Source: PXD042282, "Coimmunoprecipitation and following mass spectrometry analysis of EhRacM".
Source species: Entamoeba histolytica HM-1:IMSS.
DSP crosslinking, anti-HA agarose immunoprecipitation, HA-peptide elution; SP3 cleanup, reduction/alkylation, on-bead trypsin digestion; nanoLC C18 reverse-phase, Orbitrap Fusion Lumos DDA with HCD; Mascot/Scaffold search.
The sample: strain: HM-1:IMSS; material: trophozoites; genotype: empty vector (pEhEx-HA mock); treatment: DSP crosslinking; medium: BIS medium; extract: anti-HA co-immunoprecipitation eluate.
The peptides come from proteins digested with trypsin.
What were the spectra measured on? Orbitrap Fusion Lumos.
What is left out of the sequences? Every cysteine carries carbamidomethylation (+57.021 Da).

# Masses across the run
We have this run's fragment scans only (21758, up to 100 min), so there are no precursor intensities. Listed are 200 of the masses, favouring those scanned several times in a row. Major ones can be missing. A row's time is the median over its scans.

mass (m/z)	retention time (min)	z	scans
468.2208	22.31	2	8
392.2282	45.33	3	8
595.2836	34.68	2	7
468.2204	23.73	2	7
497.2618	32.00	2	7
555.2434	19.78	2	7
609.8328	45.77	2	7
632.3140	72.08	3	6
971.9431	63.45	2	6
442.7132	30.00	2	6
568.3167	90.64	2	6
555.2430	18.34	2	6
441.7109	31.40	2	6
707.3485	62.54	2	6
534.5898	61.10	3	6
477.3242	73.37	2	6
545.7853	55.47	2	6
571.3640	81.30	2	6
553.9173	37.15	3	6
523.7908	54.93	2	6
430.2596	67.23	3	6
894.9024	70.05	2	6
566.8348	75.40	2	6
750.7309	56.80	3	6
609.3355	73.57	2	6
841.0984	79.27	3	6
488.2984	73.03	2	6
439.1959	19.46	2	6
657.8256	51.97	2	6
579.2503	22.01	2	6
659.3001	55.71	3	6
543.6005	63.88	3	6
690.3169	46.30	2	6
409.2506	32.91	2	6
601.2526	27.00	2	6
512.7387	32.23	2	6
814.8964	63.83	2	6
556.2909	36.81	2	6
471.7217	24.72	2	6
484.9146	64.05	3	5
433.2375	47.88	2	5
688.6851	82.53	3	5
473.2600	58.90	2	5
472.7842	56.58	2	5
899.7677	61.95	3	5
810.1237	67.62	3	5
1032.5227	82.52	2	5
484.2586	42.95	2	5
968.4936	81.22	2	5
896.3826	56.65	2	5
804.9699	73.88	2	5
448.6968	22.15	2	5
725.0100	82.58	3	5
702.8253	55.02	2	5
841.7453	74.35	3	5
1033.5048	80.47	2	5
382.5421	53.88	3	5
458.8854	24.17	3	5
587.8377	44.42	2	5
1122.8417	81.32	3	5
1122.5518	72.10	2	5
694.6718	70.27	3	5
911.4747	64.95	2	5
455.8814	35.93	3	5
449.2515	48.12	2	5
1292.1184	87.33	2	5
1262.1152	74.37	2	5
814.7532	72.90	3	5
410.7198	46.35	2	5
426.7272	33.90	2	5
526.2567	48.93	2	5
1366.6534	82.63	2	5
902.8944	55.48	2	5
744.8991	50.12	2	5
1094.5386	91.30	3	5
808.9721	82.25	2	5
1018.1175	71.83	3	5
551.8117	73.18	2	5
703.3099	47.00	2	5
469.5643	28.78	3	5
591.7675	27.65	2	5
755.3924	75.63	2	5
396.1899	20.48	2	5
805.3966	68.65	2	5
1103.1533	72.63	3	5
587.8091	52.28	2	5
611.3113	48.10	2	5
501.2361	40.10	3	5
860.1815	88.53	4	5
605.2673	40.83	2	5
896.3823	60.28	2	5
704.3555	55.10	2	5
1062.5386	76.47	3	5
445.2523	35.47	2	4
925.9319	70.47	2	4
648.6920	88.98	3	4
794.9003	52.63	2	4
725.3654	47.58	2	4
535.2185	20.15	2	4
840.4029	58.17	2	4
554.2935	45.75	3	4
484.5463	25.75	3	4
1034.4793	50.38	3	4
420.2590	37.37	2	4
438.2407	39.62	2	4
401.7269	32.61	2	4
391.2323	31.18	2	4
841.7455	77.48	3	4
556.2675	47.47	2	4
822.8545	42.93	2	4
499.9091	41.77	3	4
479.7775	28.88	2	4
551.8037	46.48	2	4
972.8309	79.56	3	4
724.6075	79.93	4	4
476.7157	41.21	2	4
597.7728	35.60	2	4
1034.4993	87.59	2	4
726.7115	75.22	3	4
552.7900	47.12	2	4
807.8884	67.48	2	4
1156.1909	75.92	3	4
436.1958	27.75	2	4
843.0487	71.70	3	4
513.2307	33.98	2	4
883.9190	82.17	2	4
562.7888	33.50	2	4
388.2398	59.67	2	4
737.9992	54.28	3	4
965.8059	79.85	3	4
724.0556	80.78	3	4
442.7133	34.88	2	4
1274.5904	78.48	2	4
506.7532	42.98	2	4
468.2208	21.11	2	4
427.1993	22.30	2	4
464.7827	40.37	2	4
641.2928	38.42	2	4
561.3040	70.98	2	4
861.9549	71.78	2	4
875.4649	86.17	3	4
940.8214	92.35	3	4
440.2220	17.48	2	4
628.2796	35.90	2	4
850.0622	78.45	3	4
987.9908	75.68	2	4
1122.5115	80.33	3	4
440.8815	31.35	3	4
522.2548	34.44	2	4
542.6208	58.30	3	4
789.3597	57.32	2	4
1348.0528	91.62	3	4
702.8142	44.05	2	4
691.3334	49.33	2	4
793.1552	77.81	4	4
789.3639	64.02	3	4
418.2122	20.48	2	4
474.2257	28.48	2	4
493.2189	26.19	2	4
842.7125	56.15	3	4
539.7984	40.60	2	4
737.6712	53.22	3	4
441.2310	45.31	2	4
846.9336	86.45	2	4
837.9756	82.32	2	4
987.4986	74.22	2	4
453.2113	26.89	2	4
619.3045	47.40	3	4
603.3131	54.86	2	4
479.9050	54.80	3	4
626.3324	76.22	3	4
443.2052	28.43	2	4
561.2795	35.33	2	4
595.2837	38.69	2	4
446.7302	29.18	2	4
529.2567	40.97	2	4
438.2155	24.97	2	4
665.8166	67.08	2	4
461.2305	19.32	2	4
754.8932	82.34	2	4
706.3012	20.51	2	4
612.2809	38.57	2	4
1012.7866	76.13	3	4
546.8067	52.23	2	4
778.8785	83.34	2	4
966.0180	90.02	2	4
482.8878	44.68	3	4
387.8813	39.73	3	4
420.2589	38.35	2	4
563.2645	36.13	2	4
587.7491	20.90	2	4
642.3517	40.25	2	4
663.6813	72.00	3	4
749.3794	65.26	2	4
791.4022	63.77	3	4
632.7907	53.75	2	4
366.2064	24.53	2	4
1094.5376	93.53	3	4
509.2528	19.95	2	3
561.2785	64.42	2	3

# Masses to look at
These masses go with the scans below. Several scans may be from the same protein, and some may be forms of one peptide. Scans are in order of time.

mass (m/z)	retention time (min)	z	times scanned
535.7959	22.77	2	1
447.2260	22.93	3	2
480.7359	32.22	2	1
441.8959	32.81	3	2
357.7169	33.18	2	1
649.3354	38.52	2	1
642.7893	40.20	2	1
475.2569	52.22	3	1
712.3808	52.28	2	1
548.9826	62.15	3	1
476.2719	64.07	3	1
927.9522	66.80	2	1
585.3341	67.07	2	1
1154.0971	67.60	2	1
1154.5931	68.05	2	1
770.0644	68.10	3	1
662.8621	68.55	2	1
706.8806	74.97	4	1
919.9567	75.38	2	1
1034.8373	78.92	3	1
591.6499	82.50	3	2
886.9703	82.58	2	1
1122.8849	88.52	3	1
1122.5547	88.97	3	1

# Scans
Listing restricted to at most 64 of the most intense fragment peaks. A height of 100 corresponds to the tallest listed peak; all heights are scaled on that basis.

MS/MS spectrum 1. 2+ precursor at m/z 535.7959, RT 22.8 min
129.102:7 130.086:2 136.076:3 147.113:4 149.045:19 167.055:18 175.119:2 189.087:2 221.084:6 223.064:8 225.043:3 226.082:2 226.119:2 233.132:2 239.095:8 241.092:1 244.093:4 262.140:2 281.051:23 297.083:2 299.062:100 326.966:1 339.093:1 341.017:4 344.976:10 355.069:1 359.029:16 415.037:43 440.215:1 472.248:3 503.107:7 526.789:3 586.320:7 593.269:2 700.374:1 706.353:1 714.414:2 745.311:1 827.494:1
Interpretation: ENIKPQVDK (good)
Labelled peaks: 147.113 y1, 262.140 y2, 586.320 y5, 714.414 y6, 827.494 y7, 244.093 b2, 129.102 y1-H2O, 130.086 y1-NH3, 226.082 b2-H2O, 526.789 precursor-H2O++

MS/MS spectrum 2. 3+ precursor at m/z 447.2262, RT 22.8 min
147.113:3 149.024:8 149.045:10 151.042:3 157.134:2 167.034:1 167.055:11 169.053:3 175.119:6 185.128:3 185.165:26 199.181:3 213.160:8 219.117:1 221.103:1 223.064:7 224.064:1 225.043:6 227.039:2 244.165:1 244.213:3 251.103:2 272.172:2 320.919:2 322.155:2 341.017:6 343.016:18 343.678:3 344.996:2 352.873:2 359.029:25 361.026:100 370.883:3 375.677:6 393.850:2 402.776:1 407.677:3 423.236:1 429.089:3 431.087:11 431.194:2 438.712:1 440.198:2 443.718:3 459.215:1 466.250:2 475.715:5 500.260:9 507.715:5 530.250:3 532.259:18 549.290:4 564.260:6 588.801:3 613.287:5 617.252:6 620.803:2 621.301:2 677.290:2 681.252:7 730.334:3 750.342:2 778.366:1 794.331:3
Interpretation: VILAEHM[Oxidation]AHM[Oxidation]R (firm)
Labelled peaks: 175.119 y1, 322.155 y2, 459.215 y3, 530.250 y4, 677.290 y5, 407.677 y6++, 507.715 y8++, 564.260 y9++, 620.803 y10++, 213.160 b2, 466.250 y4-CH4SO, 613.287 y5-CH4SO, 375.677 y6-CH4SO++, 475.715 y8-CH4SO++, 532.259 y9-CH4SO++, 588.801 y10-CH4SO++, 185.165 a2, 621.301 y10++ iso1

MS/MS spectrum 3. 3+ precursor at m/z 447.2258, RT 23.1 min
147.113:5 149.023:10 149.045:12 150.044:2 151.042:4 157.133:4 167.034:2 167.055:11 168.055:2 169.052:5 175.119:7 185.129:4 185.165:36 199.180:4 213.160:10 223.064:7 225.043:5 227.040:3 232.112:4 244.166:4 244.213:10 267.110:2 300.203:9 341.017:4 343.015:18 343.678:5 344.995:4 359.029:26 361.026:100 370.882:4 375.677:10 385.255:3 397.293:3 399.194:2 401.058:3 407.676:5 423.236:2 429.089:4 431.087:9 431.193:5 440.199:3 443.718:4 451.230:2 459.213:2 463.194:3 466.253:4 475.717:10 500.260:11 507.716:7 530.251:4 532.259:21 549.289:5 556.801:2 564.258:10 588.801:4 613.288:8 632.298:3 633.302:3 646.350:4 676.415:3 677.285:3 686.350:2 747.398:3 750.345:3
Same precursor as scan 2 and at about the same time. The peaks in common include that scan's b2, y1, y3, y4, y5, y6++, y8++ and y9++.
Interpretation: VILAEHM[Oxidation]AHM[Oxidation]R (firm)
Labelled peaks: 175.119 y1, 459.213 y3, 530.251 y4, 677.285 y5, 407.676 y6++, 507.716 y8++, 564.258 y9++, 213.160 b2, 466.253 y4-CH4SO, 613.288 y5-CH4SO, 750.345 y6-CH4SO, 375.677 y6-CH4SO++, 463.194 y7-H2O++, 475.717 y8-CH4SO++, 532.259 y9-CH4SO++, 185.165 a2

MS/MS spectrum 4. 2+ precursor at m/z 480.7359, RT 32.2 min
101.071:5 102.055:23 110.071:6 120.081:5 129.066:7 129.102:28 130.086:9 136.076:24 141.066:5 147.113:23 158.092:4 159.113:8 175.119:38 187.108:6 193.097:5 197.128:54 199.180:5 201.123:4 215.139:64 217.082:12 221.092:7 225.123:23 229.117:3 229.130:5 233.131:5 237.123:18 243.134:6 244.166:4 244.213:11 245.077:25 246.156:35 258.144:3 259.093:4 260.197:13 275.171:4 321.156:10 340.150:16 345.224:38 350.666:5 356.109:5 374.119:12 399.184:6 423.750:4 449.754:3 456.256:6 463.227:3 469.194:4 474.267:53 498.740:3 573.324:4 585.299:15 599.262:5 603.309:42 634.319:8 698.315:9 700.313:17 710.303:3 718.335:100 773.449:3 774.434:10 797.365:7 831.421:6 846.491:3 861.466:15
Interpretation: ELDEEVAR (firm)
Labelled peaks: 175.119 y1, 246.156 y2, 345.224 y3, 474.267 y4, 603.309 y5, 718.335 y6, 831.421 y7, 243.134 b2, 158.092 y1-NH3, 229.130 y2-NH3, 456.256 y4-H2O, 585.299 y5-H2O, 350.666 y6-H2O++, 225.123 b2-H2O, 340.150 b3-H2O, 469.194 b4-H2O, 102.055 a1, 215.139 a2, 201.123 internal-LD-CO, 217.082 internal-DE-CO, 229.117 internal-LD, 245.077 internal-DE, 259.093 internal-EE, 356.109 internal-DEE-H2O, 374.119 internal-DEE

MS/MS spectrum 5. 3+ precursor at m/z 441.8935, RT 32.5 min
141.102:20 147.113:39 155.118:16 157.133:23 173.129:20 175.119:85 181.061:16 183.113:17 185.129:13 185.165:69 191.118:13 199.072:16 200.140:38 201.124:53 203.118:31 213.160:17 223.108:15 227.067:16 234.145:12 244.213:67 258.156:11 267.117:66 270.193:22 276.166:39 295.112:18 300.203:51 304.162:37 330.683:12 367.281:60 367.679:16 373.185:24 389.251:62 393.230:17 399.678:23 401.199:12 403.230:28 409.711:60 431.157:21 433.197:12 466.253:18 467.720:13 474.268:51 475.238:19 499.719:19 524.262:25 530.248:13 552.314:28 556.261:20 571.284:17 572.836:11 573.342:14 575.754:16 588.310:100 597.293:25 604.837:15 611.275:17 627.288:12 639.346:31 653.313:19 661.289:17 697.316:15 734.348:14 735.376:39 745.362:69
Relative to scan 3, this peptide measures about 16.00 Da lighter. Shared peaks include scan 3's b2, y1 and y4. Shifted by that mass, divided by the ion's charge: that scan's y5 to 661.289, y6++ to 399.678, y8++ to 499.719, y9++ to 556.261.
Interpretation: VILAEHMAHM[Oxidation]R (fair); alternatively VILAEHM[Oxidation]AHMR (speculative)
The fragments leave the site open.
Labelled peaks for the leading candidate: 175.119 y1, 530.248 y4, 661.289 y5, 399.678 y6++, 499.719 y8++, 556.261 y9++, 213.160 b2, 258.156 y2-CH4SO, 466.253 y4-CH4SO, 597.293 y5-CH4SO, 734.348 y6-CH4SO, 367.679 y6-CH4SO++, 467.720 y8-CH4SO++, 524.262 y9-CH4SO++, 185.165 a2
Probably mixed in: M[Oxidation]FNAVER [z=2] - 295.112 b2, 304.162 y2, 403.230 y3, 474.268 y4, 588.310 y5, 735.376 y6

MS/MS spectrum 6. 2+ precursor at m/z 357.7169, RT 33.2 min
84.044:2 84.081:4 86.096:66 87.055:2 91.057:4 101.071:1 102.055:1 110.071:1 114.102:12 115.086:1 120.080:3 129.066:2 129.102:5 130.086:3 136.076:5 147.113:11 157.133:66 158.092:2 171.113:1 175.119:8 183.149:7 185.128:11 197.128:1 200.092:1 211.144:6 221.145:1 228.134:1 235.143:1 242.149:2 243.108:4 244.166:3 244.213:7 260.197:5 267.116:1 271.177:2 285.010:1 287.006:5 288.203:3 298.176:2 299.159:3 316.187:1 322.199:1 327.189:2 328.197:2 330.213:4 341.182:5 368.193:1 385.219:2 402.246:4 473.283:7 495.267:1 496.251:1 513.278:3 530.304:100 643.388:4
Interpretation: ALGANLR (firm)
Labelled peaks: 175.119 y1, 288.203 y2, 402.246 y3, 473.283 y4, 530.304 y5, 643.388 y6, 322.199 y6++, 185.128 b2, 242.149 b3, 158.092 y1-NH3, 271.177 y2-NH3, 385.219 y3-NH3, 513.278 y5-NH3, 157.133 a2, 101.071 internal-GA-CO, 129.066 internal-GA, 171.113 internal-LG, 228.134 internal-NL, 243.108 internal-GAN, 86.096 imm L/I, 87.055 imm N

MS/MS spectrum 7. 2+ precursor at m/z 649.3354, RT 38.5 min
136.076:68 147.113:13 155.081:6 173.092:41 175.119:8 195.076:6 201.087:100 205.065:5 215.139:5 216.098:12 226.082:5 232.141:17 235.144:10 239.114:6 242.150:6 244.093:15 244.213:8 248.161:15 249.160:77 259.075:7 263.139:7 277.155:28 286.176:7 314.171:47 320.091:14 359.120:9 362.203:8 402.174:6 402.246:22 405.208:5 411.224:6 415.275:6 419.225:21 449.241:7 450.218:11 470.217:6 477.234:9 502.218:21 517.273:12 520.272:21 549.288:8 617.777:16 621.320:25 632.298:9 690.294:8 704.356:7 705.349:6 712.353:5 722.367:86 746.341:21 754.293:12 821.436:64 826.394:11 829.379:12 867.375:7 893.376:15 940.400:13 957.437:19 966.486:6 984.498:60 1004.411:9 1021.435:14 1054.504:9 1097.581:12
Interpretation: AEIYVTTTGNTK (firm)
Labelled peaks: 147.113 y1, 248.161 y2, 362.203 y3, 419.225 y4, 520.272 y5, 621.320 y6, 722.367 y7, 821.436 y8, 411.224 y8++, 984.498 y9, 1097.581 y10, 201.087 b2, 314.171 b3, 477.234 b4, 704.356 y7-H2O, 966.486 y9-H2O, 173.092 a2, 286.176 a3, 449.241 a4, 216.098 internal-NT, 235.144 internal-YV-CO, 263.139 internal-YV, 136.076 imm Y
Probably mixed in: YIQM[Oxidation]NDDGIGR [z=2] - 175.119 y1, 232.141 y2, 277.155 b2, 402.246 y4, 517.273 y5, 632.298 y6, 746.341 y7, 893.376 y8, 1021.435 y9

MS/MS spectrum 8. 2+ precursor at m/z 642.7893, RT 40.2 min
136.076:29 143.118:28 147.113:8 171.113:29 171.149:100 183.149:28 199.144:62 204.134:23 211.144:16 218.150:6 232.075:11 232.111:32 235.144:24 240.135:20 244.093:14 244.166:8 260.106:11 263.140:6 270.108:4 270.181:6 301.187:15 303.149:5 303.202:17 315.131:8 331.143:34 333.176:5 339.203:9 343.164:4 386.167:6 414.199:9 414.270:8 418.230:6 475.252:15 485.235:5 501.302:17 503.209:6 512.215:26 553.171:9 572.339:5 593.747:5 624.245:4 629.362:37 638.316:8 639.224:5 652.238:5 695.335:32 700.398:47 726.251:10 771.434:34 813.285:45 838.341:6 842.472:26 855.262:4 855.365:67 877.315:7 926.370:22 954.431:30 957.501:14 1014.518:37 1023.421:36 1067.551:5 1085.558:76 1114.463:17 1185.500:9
Interpretation: VACVCGYGDVGK (firm)
Labelled peaks: 147.113 y1, 204.134 y2, 303.202 y3, 418.230 y4, 475.252 y5, 638.316 y6, 695.335 y7, 855.365 y8, 954.431 y9, 1114.463 y10, 1185.500 y11, 171.113 b2, 331.143 b3, 838.341 y8-NH3, 143.118 a2, 303.149 a3, 136.076 imm Y
Probably mixed in: VVAGDAAAGASLGPK [z=2] - 199.144 b2, 244.166 y2, 270.181 b3, 301.187 y3, 414.270 y4, 501.302 y5, 572.339 y6, 629.362 y7, 700.398 y8, 771.434 y9, 842.472 y10, 957.501 y11, 1014.518 y12, 1085.558 y13

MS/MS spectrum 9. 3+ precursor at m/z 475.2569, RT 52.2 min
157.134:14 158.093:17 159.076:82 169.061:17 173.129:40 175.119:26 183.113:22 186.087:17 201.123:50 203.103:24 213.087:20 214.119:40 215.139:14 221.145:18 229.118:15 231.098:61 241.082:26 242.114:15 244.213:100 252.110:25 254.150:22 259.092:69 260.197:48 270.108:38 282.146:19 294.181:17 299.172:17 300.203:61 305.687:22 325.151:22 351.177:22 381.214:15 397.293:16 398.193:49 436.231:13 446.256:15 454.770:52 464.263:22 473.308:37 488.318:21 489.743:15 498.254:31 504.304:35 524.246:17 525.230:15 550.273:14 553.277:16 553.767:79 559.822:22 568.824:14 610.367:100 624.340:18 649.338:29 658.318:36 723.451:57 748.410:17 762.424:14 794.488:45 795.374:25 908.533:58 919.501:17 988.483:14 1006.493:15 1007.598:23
Interpretation: GTEEVNALHNVLK (firm)
Labelled peaks: 260.197 y2, 473.308 y4, 610.367 y5, 305.687 y5++, 723.451 y6, 794.488 y7, 908.533 y8, 454.770 y8++, 1007.598 y9, 504.304 y9++, 568.824 y10++, 159.076 b2, 446.256 y8-NH3++, 559.822 y10-H2O++, 624.340 y11-H2O++, 270.108 b3-H2O, 524.246 b10-H2O++, 299.172 internal-NAL, 351.177 internal-HNV, 436.231 internal-NALH, 464.263 internal-LHNV

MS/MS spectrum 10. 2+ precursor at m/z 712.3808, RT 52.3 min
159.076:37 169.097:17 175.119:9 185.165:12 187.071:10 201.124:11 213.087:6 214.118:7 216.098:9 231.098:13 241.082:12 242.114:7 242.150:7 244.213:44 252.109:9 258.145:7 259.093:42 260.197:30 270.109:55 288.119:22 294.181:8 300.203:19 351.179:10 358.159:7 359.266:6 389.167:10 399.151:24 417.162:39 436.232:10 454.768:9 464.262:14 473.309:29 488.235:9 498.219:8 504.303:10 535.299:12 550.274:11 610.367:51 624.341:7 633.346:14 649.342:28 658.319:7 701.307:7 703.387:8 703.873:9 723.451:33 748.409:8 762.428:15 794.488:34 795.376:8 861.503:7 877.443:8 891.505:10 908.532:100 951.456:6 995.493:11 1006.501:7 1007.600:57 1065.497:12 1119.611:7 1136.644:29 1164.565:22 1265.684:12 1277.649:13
Same neutral mass as scan 9, at another charge and at about the same time. Recurring here: scan 9's y4, y5, y6, y7, y8, y8++, y9 and y9++.
Interpretation: GTEEVNALHNVLK (firm)
Labelled peaks: 260.197 y2, 359.266 y3, 473.309 y4, 610.367 y5, 723.451 y6, 794.488 y7, 908.532 y8, 454.768 y8++, 1007.600 y9, 504.303 y9++, 1136.644 y10, 1265.684 y11, 633.346 y11++, 159.076 b2, 288.119 b3, 417.162 b4, 701.307 b7, 951.456 b9, 1065.497 b10, 1164.565 b11, 1277.649 b12, 891.505 y8-NH3, 1119.611 y10-NH3, 624.341 y11-H2O++, 270.109 b3-H2O, 399.151 b4-H2O, 498.219 b5-H2O, 389.167 a4, 703.873 precursor-NH3++, 213.087 internal-TE-H2O, 214.118 internal-VN, 231.098 internal-TE, 241.082 internal-EE-H2O, 252.109 internal-HN, 259.093 internal-EE, 351.179 internal-HNV, 358.159 internal-EEV, 436.232 internal-NALH, 464.262 internal-LHNV

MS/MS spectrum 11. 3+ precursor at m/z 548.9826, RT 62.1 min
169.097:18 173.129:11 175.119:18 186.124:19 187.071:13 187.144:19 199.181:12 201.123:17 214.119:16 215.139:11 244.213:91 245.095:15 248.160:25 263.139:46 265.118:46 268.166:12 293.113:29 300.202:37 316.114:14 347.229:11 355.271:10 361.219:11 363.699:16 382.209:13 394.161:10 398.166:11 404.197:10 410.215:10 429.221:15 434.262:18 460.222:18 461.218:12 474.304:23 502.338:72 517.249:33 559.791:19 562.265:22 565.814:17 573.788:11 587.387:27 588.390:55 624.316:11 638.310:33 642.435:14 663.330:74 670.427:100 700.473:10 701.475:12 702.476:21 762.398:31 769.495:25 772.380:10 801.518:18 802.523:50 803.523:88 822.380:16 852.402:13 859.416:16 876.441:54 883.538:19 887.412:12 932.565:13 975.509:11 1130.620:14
Interpretation: KLLFPAVNVNDSVTK (firm)
Labelled peaks: 248.160 y2, 347.229 y3, 434.262 y4, 663.330 y6, 762.398 y7, 876.441 y8, 975.509 y9, 355.271 b3, 502.338 b4, 300.202 b5++, 670.427 b6, 769.495 b7, 883.538 b8, 859.416 y8-NH3, 642.435 a6, 268.166 internal-PAV, 382.209 internal-PAVN

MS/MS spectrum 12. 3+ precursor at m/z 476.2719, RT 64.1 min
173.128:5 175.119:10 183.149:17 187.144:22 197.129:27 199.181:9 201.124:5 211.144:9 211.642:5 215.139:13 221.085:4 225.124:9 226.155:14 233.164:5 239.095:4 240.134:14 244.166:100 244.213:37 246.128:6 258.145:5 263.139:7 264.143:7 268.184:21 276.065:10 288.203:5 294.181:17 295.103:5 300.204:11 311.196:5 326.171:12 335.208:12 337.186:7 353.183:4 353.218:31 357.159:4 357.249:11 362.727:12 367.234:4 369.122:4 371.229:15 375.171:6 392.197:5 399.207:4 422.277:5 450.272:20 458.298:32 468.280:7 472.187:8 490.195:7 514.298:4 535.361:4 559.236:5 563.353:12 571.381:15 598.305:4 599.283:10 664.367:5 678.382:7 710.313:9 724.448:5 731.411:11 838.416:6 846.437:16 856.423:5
Interpretation: EKLPIDCITLPK (firm)
Labelled peaks: 244.166 y2, 357.249 y3, 458.298 y4, 571.381 y5, 731.411 y6, 846.437 y7, 258.145 b2, 371.229 b3, 468.280 b4, 856.423 b7, 226.155 y2-H2O, 240.134 b2-H2O, 353.218 b3-H2O, 450.272 b4-H2O, 563.353 b5-H2O, 678.382 b6-H2O, 838.416 b7-H2O, 183.149 internal-LP-CO, 187.144 internal-IT-CO, 197.129 internal-IT-H2O, 211.144 internal-LP, 215.139 internal-IT, 276.065 internal-DC, 326.171 internal-PID, 357.159 internal-CIT-H2O, 375.171 internal-CIT, 490.195 internal-DCIT, 599.283 internal-PIDCI

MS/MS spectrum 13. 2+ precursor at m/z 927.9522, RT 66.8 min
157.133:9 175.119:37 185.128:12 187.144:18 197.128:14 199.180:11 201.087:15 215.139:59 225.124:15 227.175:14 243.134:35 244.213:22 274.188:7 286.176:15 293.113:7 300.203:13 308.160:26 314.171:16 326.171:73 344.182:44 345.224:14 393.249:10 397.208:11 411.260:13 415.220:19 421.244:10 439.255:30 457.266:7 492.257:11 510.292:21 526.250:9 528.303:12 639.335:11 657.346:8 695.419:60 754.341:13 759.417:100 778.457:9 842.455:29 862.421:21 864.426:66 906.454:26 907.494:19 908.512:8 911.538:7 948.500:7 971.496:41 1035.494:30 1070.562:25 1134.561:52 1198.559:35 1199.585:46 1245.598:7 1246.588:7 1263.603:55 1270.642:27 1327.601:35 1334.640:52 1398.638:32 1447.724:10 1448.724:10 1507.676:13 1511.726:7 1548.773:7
Interpretation: ELTLAEYEM[Oxidation]PGLM[Oxidation]AVR (firm)
Labelled peaks: 175.119 y1, 274.188 y2, 345.224 y3, 492.257 y4, 759.417 y7, 906.454 y8, 1035.494 y9, 1198.559 y10, 1327.601 y11, 1398.638 y12, 1511.726 y13, 243.134 b2, 344.182 b3, 457.266 b4, 528.303 b5, 657.346 b6, 695.419 y7-CH4SO, 842.455 y8-CH4SO, 971.496 y9-CH4SO, 1134.561 y10-CH4SO, 1263.603 y11-CH4SO, 1334.640 y12-CH4SO, 1447.724 y13-CH4SO, 1548.773 y14-CH4SO, 225.124 b2-H2O, 326.171 b3-H2O, 439.255 b4-H2O, 510.292 b5-H2O, 639.335 b6-H2O, 215.139 a2, 157.133 internal-LA-CO, 185.128 internal-LA, 201.087 internal-AE, 286.176 internal-TLA, 293.113 internal-EY, 314.171 internal-LAE, 415.220 internal-TLAE, 1448.724 y13-CH4SO iso1

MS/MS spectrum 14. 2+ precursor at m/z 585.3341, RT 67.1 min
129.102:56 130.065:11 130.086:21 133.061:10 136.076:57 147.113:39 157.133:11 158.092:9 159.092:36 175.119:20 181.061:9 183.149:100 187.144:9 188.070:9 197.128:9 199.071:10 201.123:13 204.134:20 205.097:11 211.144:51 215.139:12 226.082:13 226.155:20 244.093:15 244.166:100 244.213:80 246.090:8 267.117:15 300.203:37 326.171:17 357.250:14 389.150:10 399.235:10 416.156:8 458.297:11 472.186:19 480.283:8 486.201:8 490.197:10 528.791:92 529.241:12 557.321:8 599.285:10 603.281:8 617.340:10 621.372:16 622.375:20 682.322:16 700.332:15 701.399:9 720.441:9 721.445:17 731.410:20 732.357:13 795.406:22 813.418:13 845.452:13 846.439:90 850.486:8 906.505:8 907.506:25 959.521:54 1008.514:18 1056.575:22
Relative to scan 12, this peptide measures about 257.14 Da lighter. Shared peaks include that scan's y2, y3, y4, y6 and y7. Shifted by that mass: that scan's b4 to 211.144 (b2 here), b7 to 599.285 (b5 here).
Interpretation: LPIDCITLPK (firm)
Labelled peaks: 147.113 y1, 244.166 y2, 357.250 y3, 458.297 y4, 731.410 y6, 846.439 y7, 959.521 y8, 1056.575 y9, 528.791 y9++, 211.144 b2, 599.285 b5, 813.418 b7, 129.102 y1-H2O, 130.086 y1-NH3, 226.155 y2-H2O, 795.406 b7-H2O, 183.149 a2, 187.144 internal-IT-CO, 197.128 internal-IT-H2O, 215.139 internal-IT, 326.171 internal-PID, 389.150 internal-IDC, 486.201 internal-PIDC, 490.197 internal-DCIT, 700.332 internal-PIDCIT

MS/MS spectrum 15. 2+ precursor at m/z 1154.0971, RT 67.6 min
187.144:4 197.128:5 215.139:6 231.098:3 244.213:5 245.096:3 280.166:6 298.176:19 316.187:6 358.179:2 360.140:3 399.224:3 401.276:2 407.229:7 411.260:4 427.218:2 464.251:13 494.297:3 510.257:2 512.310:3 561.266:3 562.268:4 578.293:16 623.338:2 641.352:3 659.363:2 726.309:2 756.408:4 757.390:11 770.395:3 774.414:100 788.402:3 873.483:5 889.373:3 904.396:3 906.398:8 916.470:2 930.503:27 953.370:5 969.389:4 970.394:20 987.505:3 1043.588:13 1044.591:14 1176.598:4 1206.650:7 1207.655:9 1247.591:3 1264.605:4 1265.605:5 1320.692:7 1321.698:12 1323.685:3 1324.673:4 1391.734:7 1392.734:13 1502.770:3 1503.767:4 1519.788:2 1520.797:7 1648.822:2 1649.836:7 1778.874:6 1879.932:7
Interpretation: LTTLTEEQANYIGVPVNGPYK (firm)
Labelled peaks: 407.229 y3, 464.251 y4, 578.293 y5, 774.414 y7, 873.483 y8, 930.503 y9, 1043.588 y10, 1206.650 y11, 1320.692 y12, 1391.734 y13, 1519.788 y14, 1648.822 y15, 215.139 b2, 316.187 b3, 659.363 b6, 788.402 b7, 916.470 b8, 987.505 b9, 1264.605 b11, 561.266 y5-NH3, 757.390 y7-NH3, 1502.770 y14-NH3, 197.128 b2-H2O, 298.176 b3-H2O, 411.260 b4-H2O, 512.310 b5-H2O, 641.352 b6-H2O, 770.395 b7-H2O, 187.144 a2, 231.098 internal-TE, 360.140 internal-TEE, 1044.591 y10 iso1, 1207.655 y11 iso1, 1265.605 b11 iso1, 1321.698 y12 iso1, 1503.767 y14-NH3 iso1

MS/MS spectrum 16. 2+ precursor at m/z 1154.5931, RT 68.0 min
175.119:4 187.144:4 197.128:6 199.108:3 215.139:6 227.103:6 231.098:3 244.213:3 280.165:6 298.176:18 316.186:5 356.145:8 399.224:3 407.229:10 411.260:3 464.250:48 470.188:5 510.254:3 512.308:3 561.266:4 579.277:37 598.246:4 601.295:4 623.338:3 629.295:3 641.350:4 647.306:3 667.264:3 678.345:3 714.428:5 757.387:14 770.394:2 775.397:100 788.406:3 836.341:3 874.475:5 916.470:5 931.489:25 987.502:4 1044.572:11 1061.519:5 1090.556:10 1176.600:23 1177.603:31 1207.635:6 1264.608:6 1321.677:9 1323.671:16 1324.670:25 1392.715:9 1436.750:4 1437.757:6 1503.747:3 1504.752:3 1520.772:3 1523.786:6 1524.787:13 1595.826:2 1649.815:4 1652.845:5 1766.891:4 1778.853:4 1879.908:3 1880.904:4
Relative to scan 15, this peptide measures about 0.99 Da heavier. The peaks in common include that scan's b2, b3, b7, b8, b9, b11, y3 and y4. Shifted by that mass: that scan's y5 to 579.277, y7 to 775.397, y9 to 931.489, y10 to 1044.572, y11 to 1207.635.
Interpretation: LTTLTEEQANYIGVPVN[Deamidated]GPYK (firm)
Labelled peaks: 407.229 y3, 464.250 y4, 579.277 y5, 678.345 y6, 775.397 y7, 931.489 y9, 1044.572 y10, 1207.635 y11, 1321.677 y12, 1392.715 y13, 1520.772 y14, 1649.815 y15, 1778.853 y16, 1879.908 y17, 215.139 b2, 316.186 b3, 788.406 b7, 916.470 b8, 987.502 b9, 1264.608 b11, 1503.747 y14-NH3, 197.128 b2-H2O, 298.176 b3-H2O, 411.260 b4-H2O, 512.308 b5-H2O, 641.350 b6-H2O, 770.394 b7-H2O, 187.144 a2, 231.098 internal-TE, 629.295 internal-PVN[Deamidated]GPY, 1504.752 y14-NH3 iso1, 1880.904 y17 iso1

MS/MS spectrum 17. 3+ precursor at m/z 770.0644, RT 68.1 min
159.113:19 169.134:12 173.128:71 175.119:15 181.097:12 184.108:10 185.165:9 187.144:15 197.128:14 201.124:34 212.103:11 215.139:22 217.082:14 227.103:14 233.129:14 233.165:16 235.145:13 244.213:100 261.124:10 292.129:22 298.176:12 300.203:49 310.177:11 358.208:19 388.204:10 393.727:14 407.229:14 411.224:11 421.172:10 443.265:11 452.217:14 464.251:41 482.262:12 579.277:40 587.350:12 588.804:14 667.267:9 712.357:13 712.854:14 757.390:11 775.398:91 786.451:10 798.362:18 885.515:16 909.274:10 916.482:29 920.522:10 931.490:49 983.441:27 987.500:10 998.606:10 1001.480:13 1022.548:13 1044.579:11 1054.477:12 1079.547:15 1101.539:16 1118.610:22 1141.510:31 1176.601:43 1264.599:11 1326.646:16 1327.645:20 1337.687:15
Same neutral mass as scan 16, in a different charge state and at about the same time. Shared peaks include that scan's b9, b11, y3, y4, y5, y7, y9 and y10.
Interpretation: LTTLTEEQANYIGVPVN[Deamidated]GPYK (firm)
Labelled peaks: 310.177 y2, 407.229 y3, 464.251 y4, 579.277 y5, 775.398 y7, 388.204 y7++, 931.490 y9, 1044.579 y10, 215.139 b2, 987.500 b9, 1101.539 b10, 1264.599 b11, 197.128 b2-H2O, 298.176 b3-H2O, 187.144 a2, 411.224 internal-VPVN[Deamidated]

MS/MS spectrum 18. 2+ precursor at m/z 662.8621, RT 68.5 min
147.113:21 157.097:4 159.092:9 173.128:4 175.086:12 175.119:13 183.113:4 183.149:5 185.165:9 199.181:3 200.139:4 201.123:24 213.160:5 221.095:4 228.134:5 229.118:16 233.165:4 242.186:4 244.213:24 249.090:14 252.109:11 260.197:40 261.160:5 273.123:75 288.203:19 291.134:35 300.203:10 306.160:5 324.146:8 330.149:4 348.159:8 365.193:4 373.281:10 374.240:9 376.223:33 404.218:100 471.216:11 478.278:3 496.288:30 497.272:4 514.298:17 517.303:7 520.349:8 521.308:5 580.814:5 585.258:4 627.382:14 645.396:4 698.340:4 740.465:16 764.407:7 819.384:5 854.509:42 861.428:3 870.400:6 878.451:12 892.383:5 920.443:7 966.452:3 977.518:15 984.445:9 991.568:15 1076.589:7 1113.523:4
Interpretation: FWHNILPEIR (firm)
Labelled peaks: 175.119 y1, 288.203 y2, 514.298 y4, 627.382 y5, 740.465 y6, 854.509 y7, 991.568 y8, 496.288 y8++, 471.216 b3, 585.258 b4, 698.340 b5, 497.272 y4-NH3, 580.814 y9-NH3++, 306.160 a2, 365.193 internal-HNI, 478.278 internal-HNIL, 159.092 imm W

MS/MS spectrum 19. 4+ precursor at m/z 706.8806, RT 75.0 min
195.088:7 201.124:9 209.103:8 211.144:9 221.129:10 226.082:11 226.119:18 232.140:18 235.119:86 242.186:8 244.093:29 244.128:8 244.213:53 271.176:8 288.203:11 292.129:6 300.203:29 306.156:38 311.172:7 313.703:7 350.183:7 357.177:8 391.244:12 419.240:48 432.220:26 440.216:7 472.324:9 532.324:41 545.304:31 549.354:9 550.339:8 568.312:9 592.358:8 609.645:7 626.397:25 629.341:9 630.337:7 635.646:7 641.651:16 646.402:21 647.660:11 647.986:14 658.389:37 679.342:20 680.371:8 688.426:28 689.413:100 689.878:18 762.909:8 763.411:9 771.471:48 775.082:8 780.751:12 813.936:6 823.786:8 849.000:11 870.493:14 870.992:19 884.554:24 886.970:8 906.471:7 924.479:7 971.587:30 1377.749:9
Interpretation: ENIKPQVDKFTFPDGHSILLLAEGR (firm)
Labelled peaks: 232.140 y2, 432.220 y4, 545.304 y5, 658.389 y6, 771.471 y7, 884.554 y8, 971.587 y9, 1377.749 y13, 762.909 y14++, 886.970 y16++, 780.751 y21+++, 244.093 b2, 357.177 b3, 924.479 b8, 647.660 b17+++, 680.371 y13-H2O++, 226.082 b2-H2O, 906.471 b8-H2O, 440.216 internal-PQVD, 568.312 internal-PQVDK, 763.411 y14++ iso1

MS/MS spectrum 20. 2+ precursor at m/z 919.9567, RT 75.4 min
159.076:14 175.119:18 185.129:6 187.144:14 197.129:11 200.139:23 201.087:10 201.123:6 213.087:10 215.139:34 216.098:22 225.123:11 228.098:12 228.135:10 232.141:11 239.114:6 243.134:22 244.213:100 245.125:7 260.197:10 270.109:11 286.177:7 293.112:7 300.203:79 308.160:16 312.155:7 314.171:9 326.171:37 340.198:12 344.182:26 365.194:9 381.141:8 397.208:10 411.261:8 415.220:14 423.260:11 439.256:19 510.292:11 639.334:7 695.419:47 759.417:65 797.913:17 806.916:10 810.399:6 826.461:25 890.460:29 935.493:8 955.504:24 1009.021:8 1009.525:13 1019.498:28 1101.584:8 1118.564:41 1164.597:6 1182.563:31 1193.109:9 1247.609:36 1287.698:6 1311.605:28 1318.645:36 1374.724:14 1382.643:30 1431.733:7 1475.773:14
Relative to scan 13, this peptide measures about 15.99 Da lighter. Shared peaks include scan 13's b2, b3, y1 and y7. Shifted by that mass: scan 13's y8 to 890.460, y9 to 1019.498, y10 to 1182.563, y11 to 1311.605, y12 to 1382.643.
Interpretation: ELTLAEYEMPGLM[Oxidation]AVR (firm)
Labelled peaks: 175.119 y1, 759.417 y7, 890.460 y8, 1019.498 y9, 1182.563 y10, 1311.605 y11, 1382.643 y12, 243.134 b2, 344.182 b3, 695.419 y7-CH4SO, 826.461 y8-CH4SO, 955.504 y9-CH4SO, 1118.564 y10-CH4SO, 1247.609 y11-CH4SO, 1318.645 y12-CH4SO, 1431.733 y13-CH4SO, 225.123 b2-H2O, 326.171 b3-H2O, 439.256 b4-H2O, 510.292 b5-H2O, 639.334 b6-H2O, 215.139 a2, 286.177 internal-TLA, 314.171 internal-LAE, 415.220 internal-TLAE

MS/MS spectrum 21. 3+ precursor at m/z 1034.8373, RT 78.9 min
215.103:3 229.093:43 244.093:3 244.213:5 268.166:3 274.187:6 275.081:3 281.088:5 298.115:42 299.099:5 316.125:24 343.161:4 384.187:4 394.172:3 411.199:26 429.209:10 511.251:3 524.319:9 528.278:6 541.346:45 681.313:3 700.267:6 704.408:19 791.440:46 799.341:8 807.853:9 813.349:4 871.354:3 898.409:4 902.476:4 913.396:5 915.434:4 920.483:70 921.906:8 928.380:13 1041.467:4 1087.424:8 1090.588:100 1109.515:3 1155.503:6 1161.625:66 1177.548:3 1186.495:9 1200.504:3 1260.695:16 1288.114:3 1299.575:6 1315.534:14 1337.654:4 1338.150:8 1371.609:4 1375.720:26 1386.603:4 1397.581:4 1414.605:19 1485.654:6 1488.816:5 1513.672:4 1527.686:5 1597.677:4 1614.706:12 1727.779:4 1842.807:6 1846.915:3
Interpretation: NNSIVCNIGHFDNEIDVAGIESYPGIVR (firm)
Labelled peaks: 274.187 y2, 541.346 y5, 704.408 y6, 791.440 y7, 920.483 y8, 1090.588 y10, 1161.625 y11, 1260.695 y12, 1375.720 y13, 1488.816 y14, 1846.915 y17, 1288.114 y23++, 1337.654 y24++, 229.093 b2, 316.125 b3, 429.209 b4, 528.278 b5, 915.434 b8, 1109.515 b10, 1371.609 b12, 1485.654 b13, 1614.706 b14, 807.853 b14++, 1727.779 b15, 1842.807 b16, 921.906 b16++, 524.319 y5-NH3, 902.476 y8-H2O, 298.115 b3-H2O, 299.099 b3-NH3, 411.199 b4-H2O, 511.251 b5-NH3, 898.409 b8-NH3, 1597.677 b14-NH3, 799.341 b14-NH3++, 913.396 b16-NH3++, 215.103 internal-DV, 244.093 internal-NE, 268.166 internal-PGI, 275.081 internal-CN, 343.161 internal-DVAG, 1338.150 y24++ iso1

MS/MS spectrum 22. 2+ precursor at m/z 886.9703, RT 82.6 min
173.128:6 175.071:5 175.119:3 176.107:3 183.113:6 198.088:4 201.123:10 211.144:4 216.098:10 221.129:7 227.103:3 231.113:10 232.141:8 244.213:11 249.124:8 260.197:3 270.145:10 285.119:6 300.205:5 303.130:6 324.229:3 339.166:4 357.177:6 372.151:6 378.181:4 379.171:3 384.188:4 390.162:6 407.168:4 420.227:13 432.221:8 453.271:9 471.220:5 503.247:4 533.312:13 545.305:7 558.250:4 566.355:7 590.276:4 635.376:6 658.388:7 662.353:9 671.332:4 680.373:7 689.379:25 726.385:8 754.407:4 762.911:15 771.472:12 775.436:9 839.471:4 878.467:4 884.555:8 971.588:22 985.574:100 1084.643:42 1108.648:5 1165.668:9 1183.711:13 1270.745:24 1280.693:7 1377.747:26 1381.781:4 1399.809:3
Compared with scan 19, the neutral mass is about 1051.57 Da lighter. Shared peaks include scan 19's y4, y5, y6, y7, y8, y9, y13 and y14++.
Interpretation: FTFPDGHSILLLAEGR (firm)
Labelled peaks: 175.119 y1, 232.141 y2, 432.221 y4, 545.305 y5, 658.388 y6, 771.472 y7, 884.555 y8, 971.588 y9, 1108.648 y10, 1165.668 y11, 1280.693 y12, 1377.747 y13, 689.379 y13++, 762.911 y14++, 249.124 b2, 680.373 y13-H2O++, 231.113 b2-H2O, 378.181 b3-H2O, 662.353 b12-H2O++, 221.129 a2, 407.168 internal-PDGH
Probably mixed in: LSSSQSVVPLLELCLK [z=2] - 201.123 b2, 260.197 y2, 420.227 y3, 503.247 b5, 533.312 y4, 590.276 b6, 775.436 y6, 985.574 y8, 1084.643 y9, 1183.711 y10, 1270.745 y11

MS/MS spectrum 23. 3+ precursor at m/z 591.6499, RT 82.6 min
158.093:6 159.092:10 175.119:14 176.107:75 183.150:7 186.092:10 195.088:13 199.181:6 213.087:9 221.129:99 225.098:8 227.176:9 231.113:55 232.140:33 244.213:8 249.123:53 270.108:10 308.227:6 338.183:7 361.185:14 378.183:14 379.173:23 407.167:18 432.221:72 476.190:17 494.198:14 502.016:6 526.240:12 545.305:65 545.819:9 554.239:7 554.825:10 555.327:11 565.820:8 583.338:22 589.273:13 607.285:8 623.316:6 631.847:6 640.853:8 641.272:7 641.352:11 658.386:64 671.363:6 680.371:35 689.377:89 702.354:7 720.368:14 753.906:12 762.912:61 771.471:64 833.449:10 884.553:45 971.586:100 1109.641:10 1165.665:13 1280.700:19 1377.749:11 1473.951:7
The same neutral mass as scan 22, in a different charge state and at about the same time. The peaks in common include scan 22's y7, y8, y9, y11, y12, y13, y13++ and y14++.
Interpretation: FTFPDGHSILLLAEGR (firm)
Labelled peaks: 175.119 y1, 232.140 y2, 361.185 y3, 432.221 y4, 545.305 y5, 658.386 y6, 771.471 y7, 884.553 y8, 971.586 y9, 554.825 y10++, 1165.665 y11, 583.338 y11++, 1280.700 y12, 640.853 y12++, 1377.749 y13, 689.377 y13++, 762.912 y14++, 249.123 b2, 671.363 b12++, 158.093 y1-NH3, 545.819 y10-H2O++, 631.847 y12-H2O++, 680.371 y13-H2O++, 753.906 y14-H2O++, 231.113 b2-H2O, 378.183 b3-H2O, 221.129 a2, 195.088 internal-GH, 199.181 internal-IL-CO, 213.087 internal-PD, 225.098 internal-HS, 227.176 internal-IL, 270.108 internal-PDG, 338.183 internal-HSI, 407.167 internal-PDGH, 494.198 internal-PDGHS, 607.285 internal-PDGHSI, 555.327 y10++ iso1, 641.352 y12++ iso1

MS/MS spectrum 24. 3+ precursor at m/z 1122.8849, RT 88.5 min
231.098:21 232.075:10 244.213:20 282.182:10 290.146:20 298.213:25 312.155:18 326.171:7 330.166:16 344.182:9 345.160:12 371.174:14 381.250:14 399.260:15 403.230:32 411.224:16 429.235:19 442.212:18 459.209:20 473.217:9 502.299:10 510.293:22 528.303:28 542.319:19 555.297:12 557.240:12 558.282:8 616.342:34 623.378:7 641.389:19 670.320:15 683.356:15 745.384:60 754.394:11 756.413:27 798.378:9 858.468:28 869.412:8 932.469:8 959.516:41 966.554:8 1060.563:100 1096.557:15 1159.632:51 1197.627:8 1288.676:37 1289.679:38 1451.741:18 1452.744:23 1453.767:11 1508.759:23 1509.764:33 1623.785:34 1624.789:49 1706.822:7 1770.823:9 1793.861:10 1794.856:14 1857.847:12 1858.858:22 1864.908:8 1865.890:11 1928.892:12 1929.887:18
Interpretation: VVVTEIDPICALQASM[Oxidation]N[Deamidated]GYEVTTIENVLDR (firm)
Labelled peaks: 290.146 y2, 403.230 y3, 502.299 y4, 616.342 y5, 745.384 y6, 858.468 y7, 959.516 y8, 1060.563 y9, 1159.632 y10, 1288.676 y11, 1451.741 y12, 1508.759 y13, 1623.785 y14, 1770.823 y15, 1857.847 y16, 1928.892 y17, 298.213 b3, 399.260 b4, 528.303 b5, 641.389 b6, 756.413 b7, 966.554 b9, 1197.627 b11, 1706.822 y15-CH4SO, 1793.861 y16-CH4SO, 381.250 b4-H2O, 510.293 b5-H2O, 623.378 b6-H2O, 231.098 internal-TE, 232.075 internal-CA, 312.155 internal-VTE-H2O, 326.171 internal-IDP, 330.166 internal-VTE, 344.182 internal-TEI, 345.160 internal-ICA, 371.174 internal-PIC, 429.235 internal-VVTE, 442.212 internal-PICA, 459.209 internal-TEID, 473.217 internal-CALQ, 555.297 internal-PICAL, 683.356 internal-PICALQ, 1289.679 y11 iso1, 1452.744 y12 iso1, 1509.764 y13 iso1, 1624.789 y14 iso1, 1794.856 y16-CH4SO iso1, 1858.858 y16 iso1, 1929.887 y17 iso1

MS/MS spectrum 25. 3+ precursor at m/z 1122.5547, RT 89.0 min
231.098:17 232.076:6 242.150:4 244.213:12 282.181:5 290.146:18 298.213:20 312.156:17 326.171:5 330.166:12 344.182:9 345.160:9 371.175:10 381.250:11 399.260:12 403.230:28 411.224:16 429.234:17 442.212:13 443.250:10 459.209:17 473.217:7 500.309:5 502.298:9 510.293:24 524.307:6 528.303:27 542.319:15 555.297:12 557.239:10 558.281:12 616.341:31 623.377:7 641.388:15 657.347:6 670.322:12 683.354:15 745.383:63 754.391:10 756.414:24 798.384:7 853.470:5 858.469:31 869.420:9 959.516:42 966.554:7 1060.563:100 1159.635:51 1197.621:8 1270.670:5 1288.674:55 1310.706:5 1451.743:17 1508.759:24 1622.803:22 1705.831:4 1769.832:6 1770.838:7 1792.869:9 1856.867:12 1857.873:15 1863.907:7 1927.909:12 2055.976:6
Relative to scan 24, the neutral mass is about 0.99 Da lighter. Recurring here: scan 24's y6, y7, y8, y9, y10, y11, y12 and y13. Shifted by that mass: that scan's y14 to 1622.803, y15 to 1769.832, y16 to 1856.867, y17 to 1927.909.
Interpretation: VVVTEIDPICALQASM[Oxidation]NGYEVTTIENVLDR (firm)
Labelled peaks: 290.146 y2, 403.230 y3, 502.298 y4, 616.341 y5, 745.383 y6, 858.469 y7, 959.516 y8, 1060.563 y9, 1159.635 y10, 1288.674 y11, 1451.743 y12, 1508.759 y13, 1622.803 y14, 1769.832 y15, 1856.867 y16, 1927.909 y17, 2055.976 y18, 298.213 b3, 399.260 b4, 528.303 b5, 641.388 b6, 756.414 b7, 853.470 b8, 966.554 b9, 1197.621 b11, 1310.706 b12, 1270.670 y11-H2O, 1705.831 y15-CH4SO, 1792.869 y16-CH4SO, 1863.907 y17-CH4SO, 381.250 b4-H2O, 510.293 b5-H2O, 623.377 b6-H2O, 500.309 a5, 231.098 internal-TE, 232.076 internal-CA, 242.150 internal-LQ, 312.156 internal-VTE-H2O, 326.171 internal-IDP, 330.166 internal-VTE, 344.182 internal-TEI, 345.160 internal-ICA, 371.175 internal-PIC, 429.234 internal-VVTE, 442.212 internal-PICA, 443.250 internal-VTEI, 459.209 internal-TEID, 473.217 internal-CALQ, 555.297 internal-PICAL, 683.354 internal-PICALQ, 1770.838 y15 iso1, 1857.873 y16 iso1

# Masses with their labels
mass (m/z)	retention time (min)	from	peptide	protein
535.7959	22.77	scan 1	ENIKPQVDK	Adenosylhomocysteinase (C4LU18)
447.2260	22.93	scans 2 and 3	VILAEHM[Oxidation]AHM[Oxidation]R	Adenosylhomocysteinase (C4LU18)
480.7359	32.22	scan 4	ELDEEVAR	Adenosylhomocysteinase (C4LU18)
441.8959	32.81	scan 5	VILAEHMAHM[Oxidation]R (site uncertain)	Adenosylhomocysteinase (C4LU18)
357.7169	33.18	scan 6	ALGANLR	Adenosylhomocysteinase (C4LU18)
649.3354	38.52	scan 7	AEIYVTTTGNTK	Adenosylhomocysteinase (C4LU18)
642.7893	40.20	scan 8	VACVCGYGDVGK	Adenosylhomocysteinase (C4LU18)
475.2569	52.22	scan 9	GTEEVNALHNVLK	Adenosylhomocysteinase (C4LU18)
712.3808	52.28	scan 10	GTEEVNALHNVLK	Adenosylhomocysteinase (C4LU18)
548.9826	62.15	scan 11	KLLFPAVNVNDSVTK	Adenosylhomocysteinase (C4LU18)
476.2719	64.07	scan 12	EKLPIDCITLPK	Adenosylhomocysteinase (C4LU18)
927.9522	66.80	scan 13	ELTLAEYEM[Oxidation]PGLM[Oxidation]AVR	Adenosylhomocysteinase (C4LU18)
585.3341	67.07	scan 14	LPIDCITLPK	Adenosylhomocysteinase (C4LU18)
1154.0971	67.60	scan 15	LTTLTEEQANYIGVPVNGPYK	Adenosylhomocysteinase (C4LU18)
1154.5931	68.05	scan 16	LTTLTEEQANYIGVPVN[Deamidated]GPYK	Adenosylhomocysteinase (C4LU18)
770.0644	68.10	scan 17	LTTLTEEQANYIGVPVN[Deamidated]GPYK	Adenosylhomocysteinase (C4LU18)
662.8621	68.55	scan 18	FWHNILPEIR	Adenosylhomocysteinase (C4LU18)
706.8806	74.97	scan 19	ENIKPQVDKFTFPDGHSILLLAEGR	Adenosylhomocysteinase (C4LU18)
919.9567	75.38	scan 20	ELTLAEYEMPGLM[Oxidation]AVR	Adenosylhomocysteinase (C4LU18)
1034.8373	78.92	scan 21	NNSIVCNIGHFDNEIDVAGIESYPGIVR	Adenosylhomocysteinase (C4LU18)
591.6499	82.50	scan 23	FTFPDGHSILLLAEGR	Adenosylhomocysteinase (C4LU18)
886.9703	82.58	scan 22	FTFPDGHSILLLAEGR	Adenosylhomocysteinase (C4LU18)
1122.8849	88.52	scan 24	VVVTEIDPICALQASM[Oxidation]N[Deamidated]GYEVTTIENVLDR	Adenosylhomocysteinase (C4LU18)
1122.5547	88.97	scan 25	VVVTEIDPICALQASM[Oxidation]NGYEVTTIENVLDR	Adenosylhomocysteinase (C4LU18)

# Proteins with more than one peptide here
- Scans 1, 2, 3, 4, 5, 6, 7, 8, 9, 10, 11, 12, 13, 14, 15, 16, 17, 18, 19, 20, 21, 22, 23, 24 and 25: 17 peptides of Adenosylhomocysteinase (EHI_068250, C4LU18). These scans cover residues 20-35, 68-74, 156-168, 177-186, 207-221, 250-261, 274-379, 411-430 and 440-460 of its 466 residues.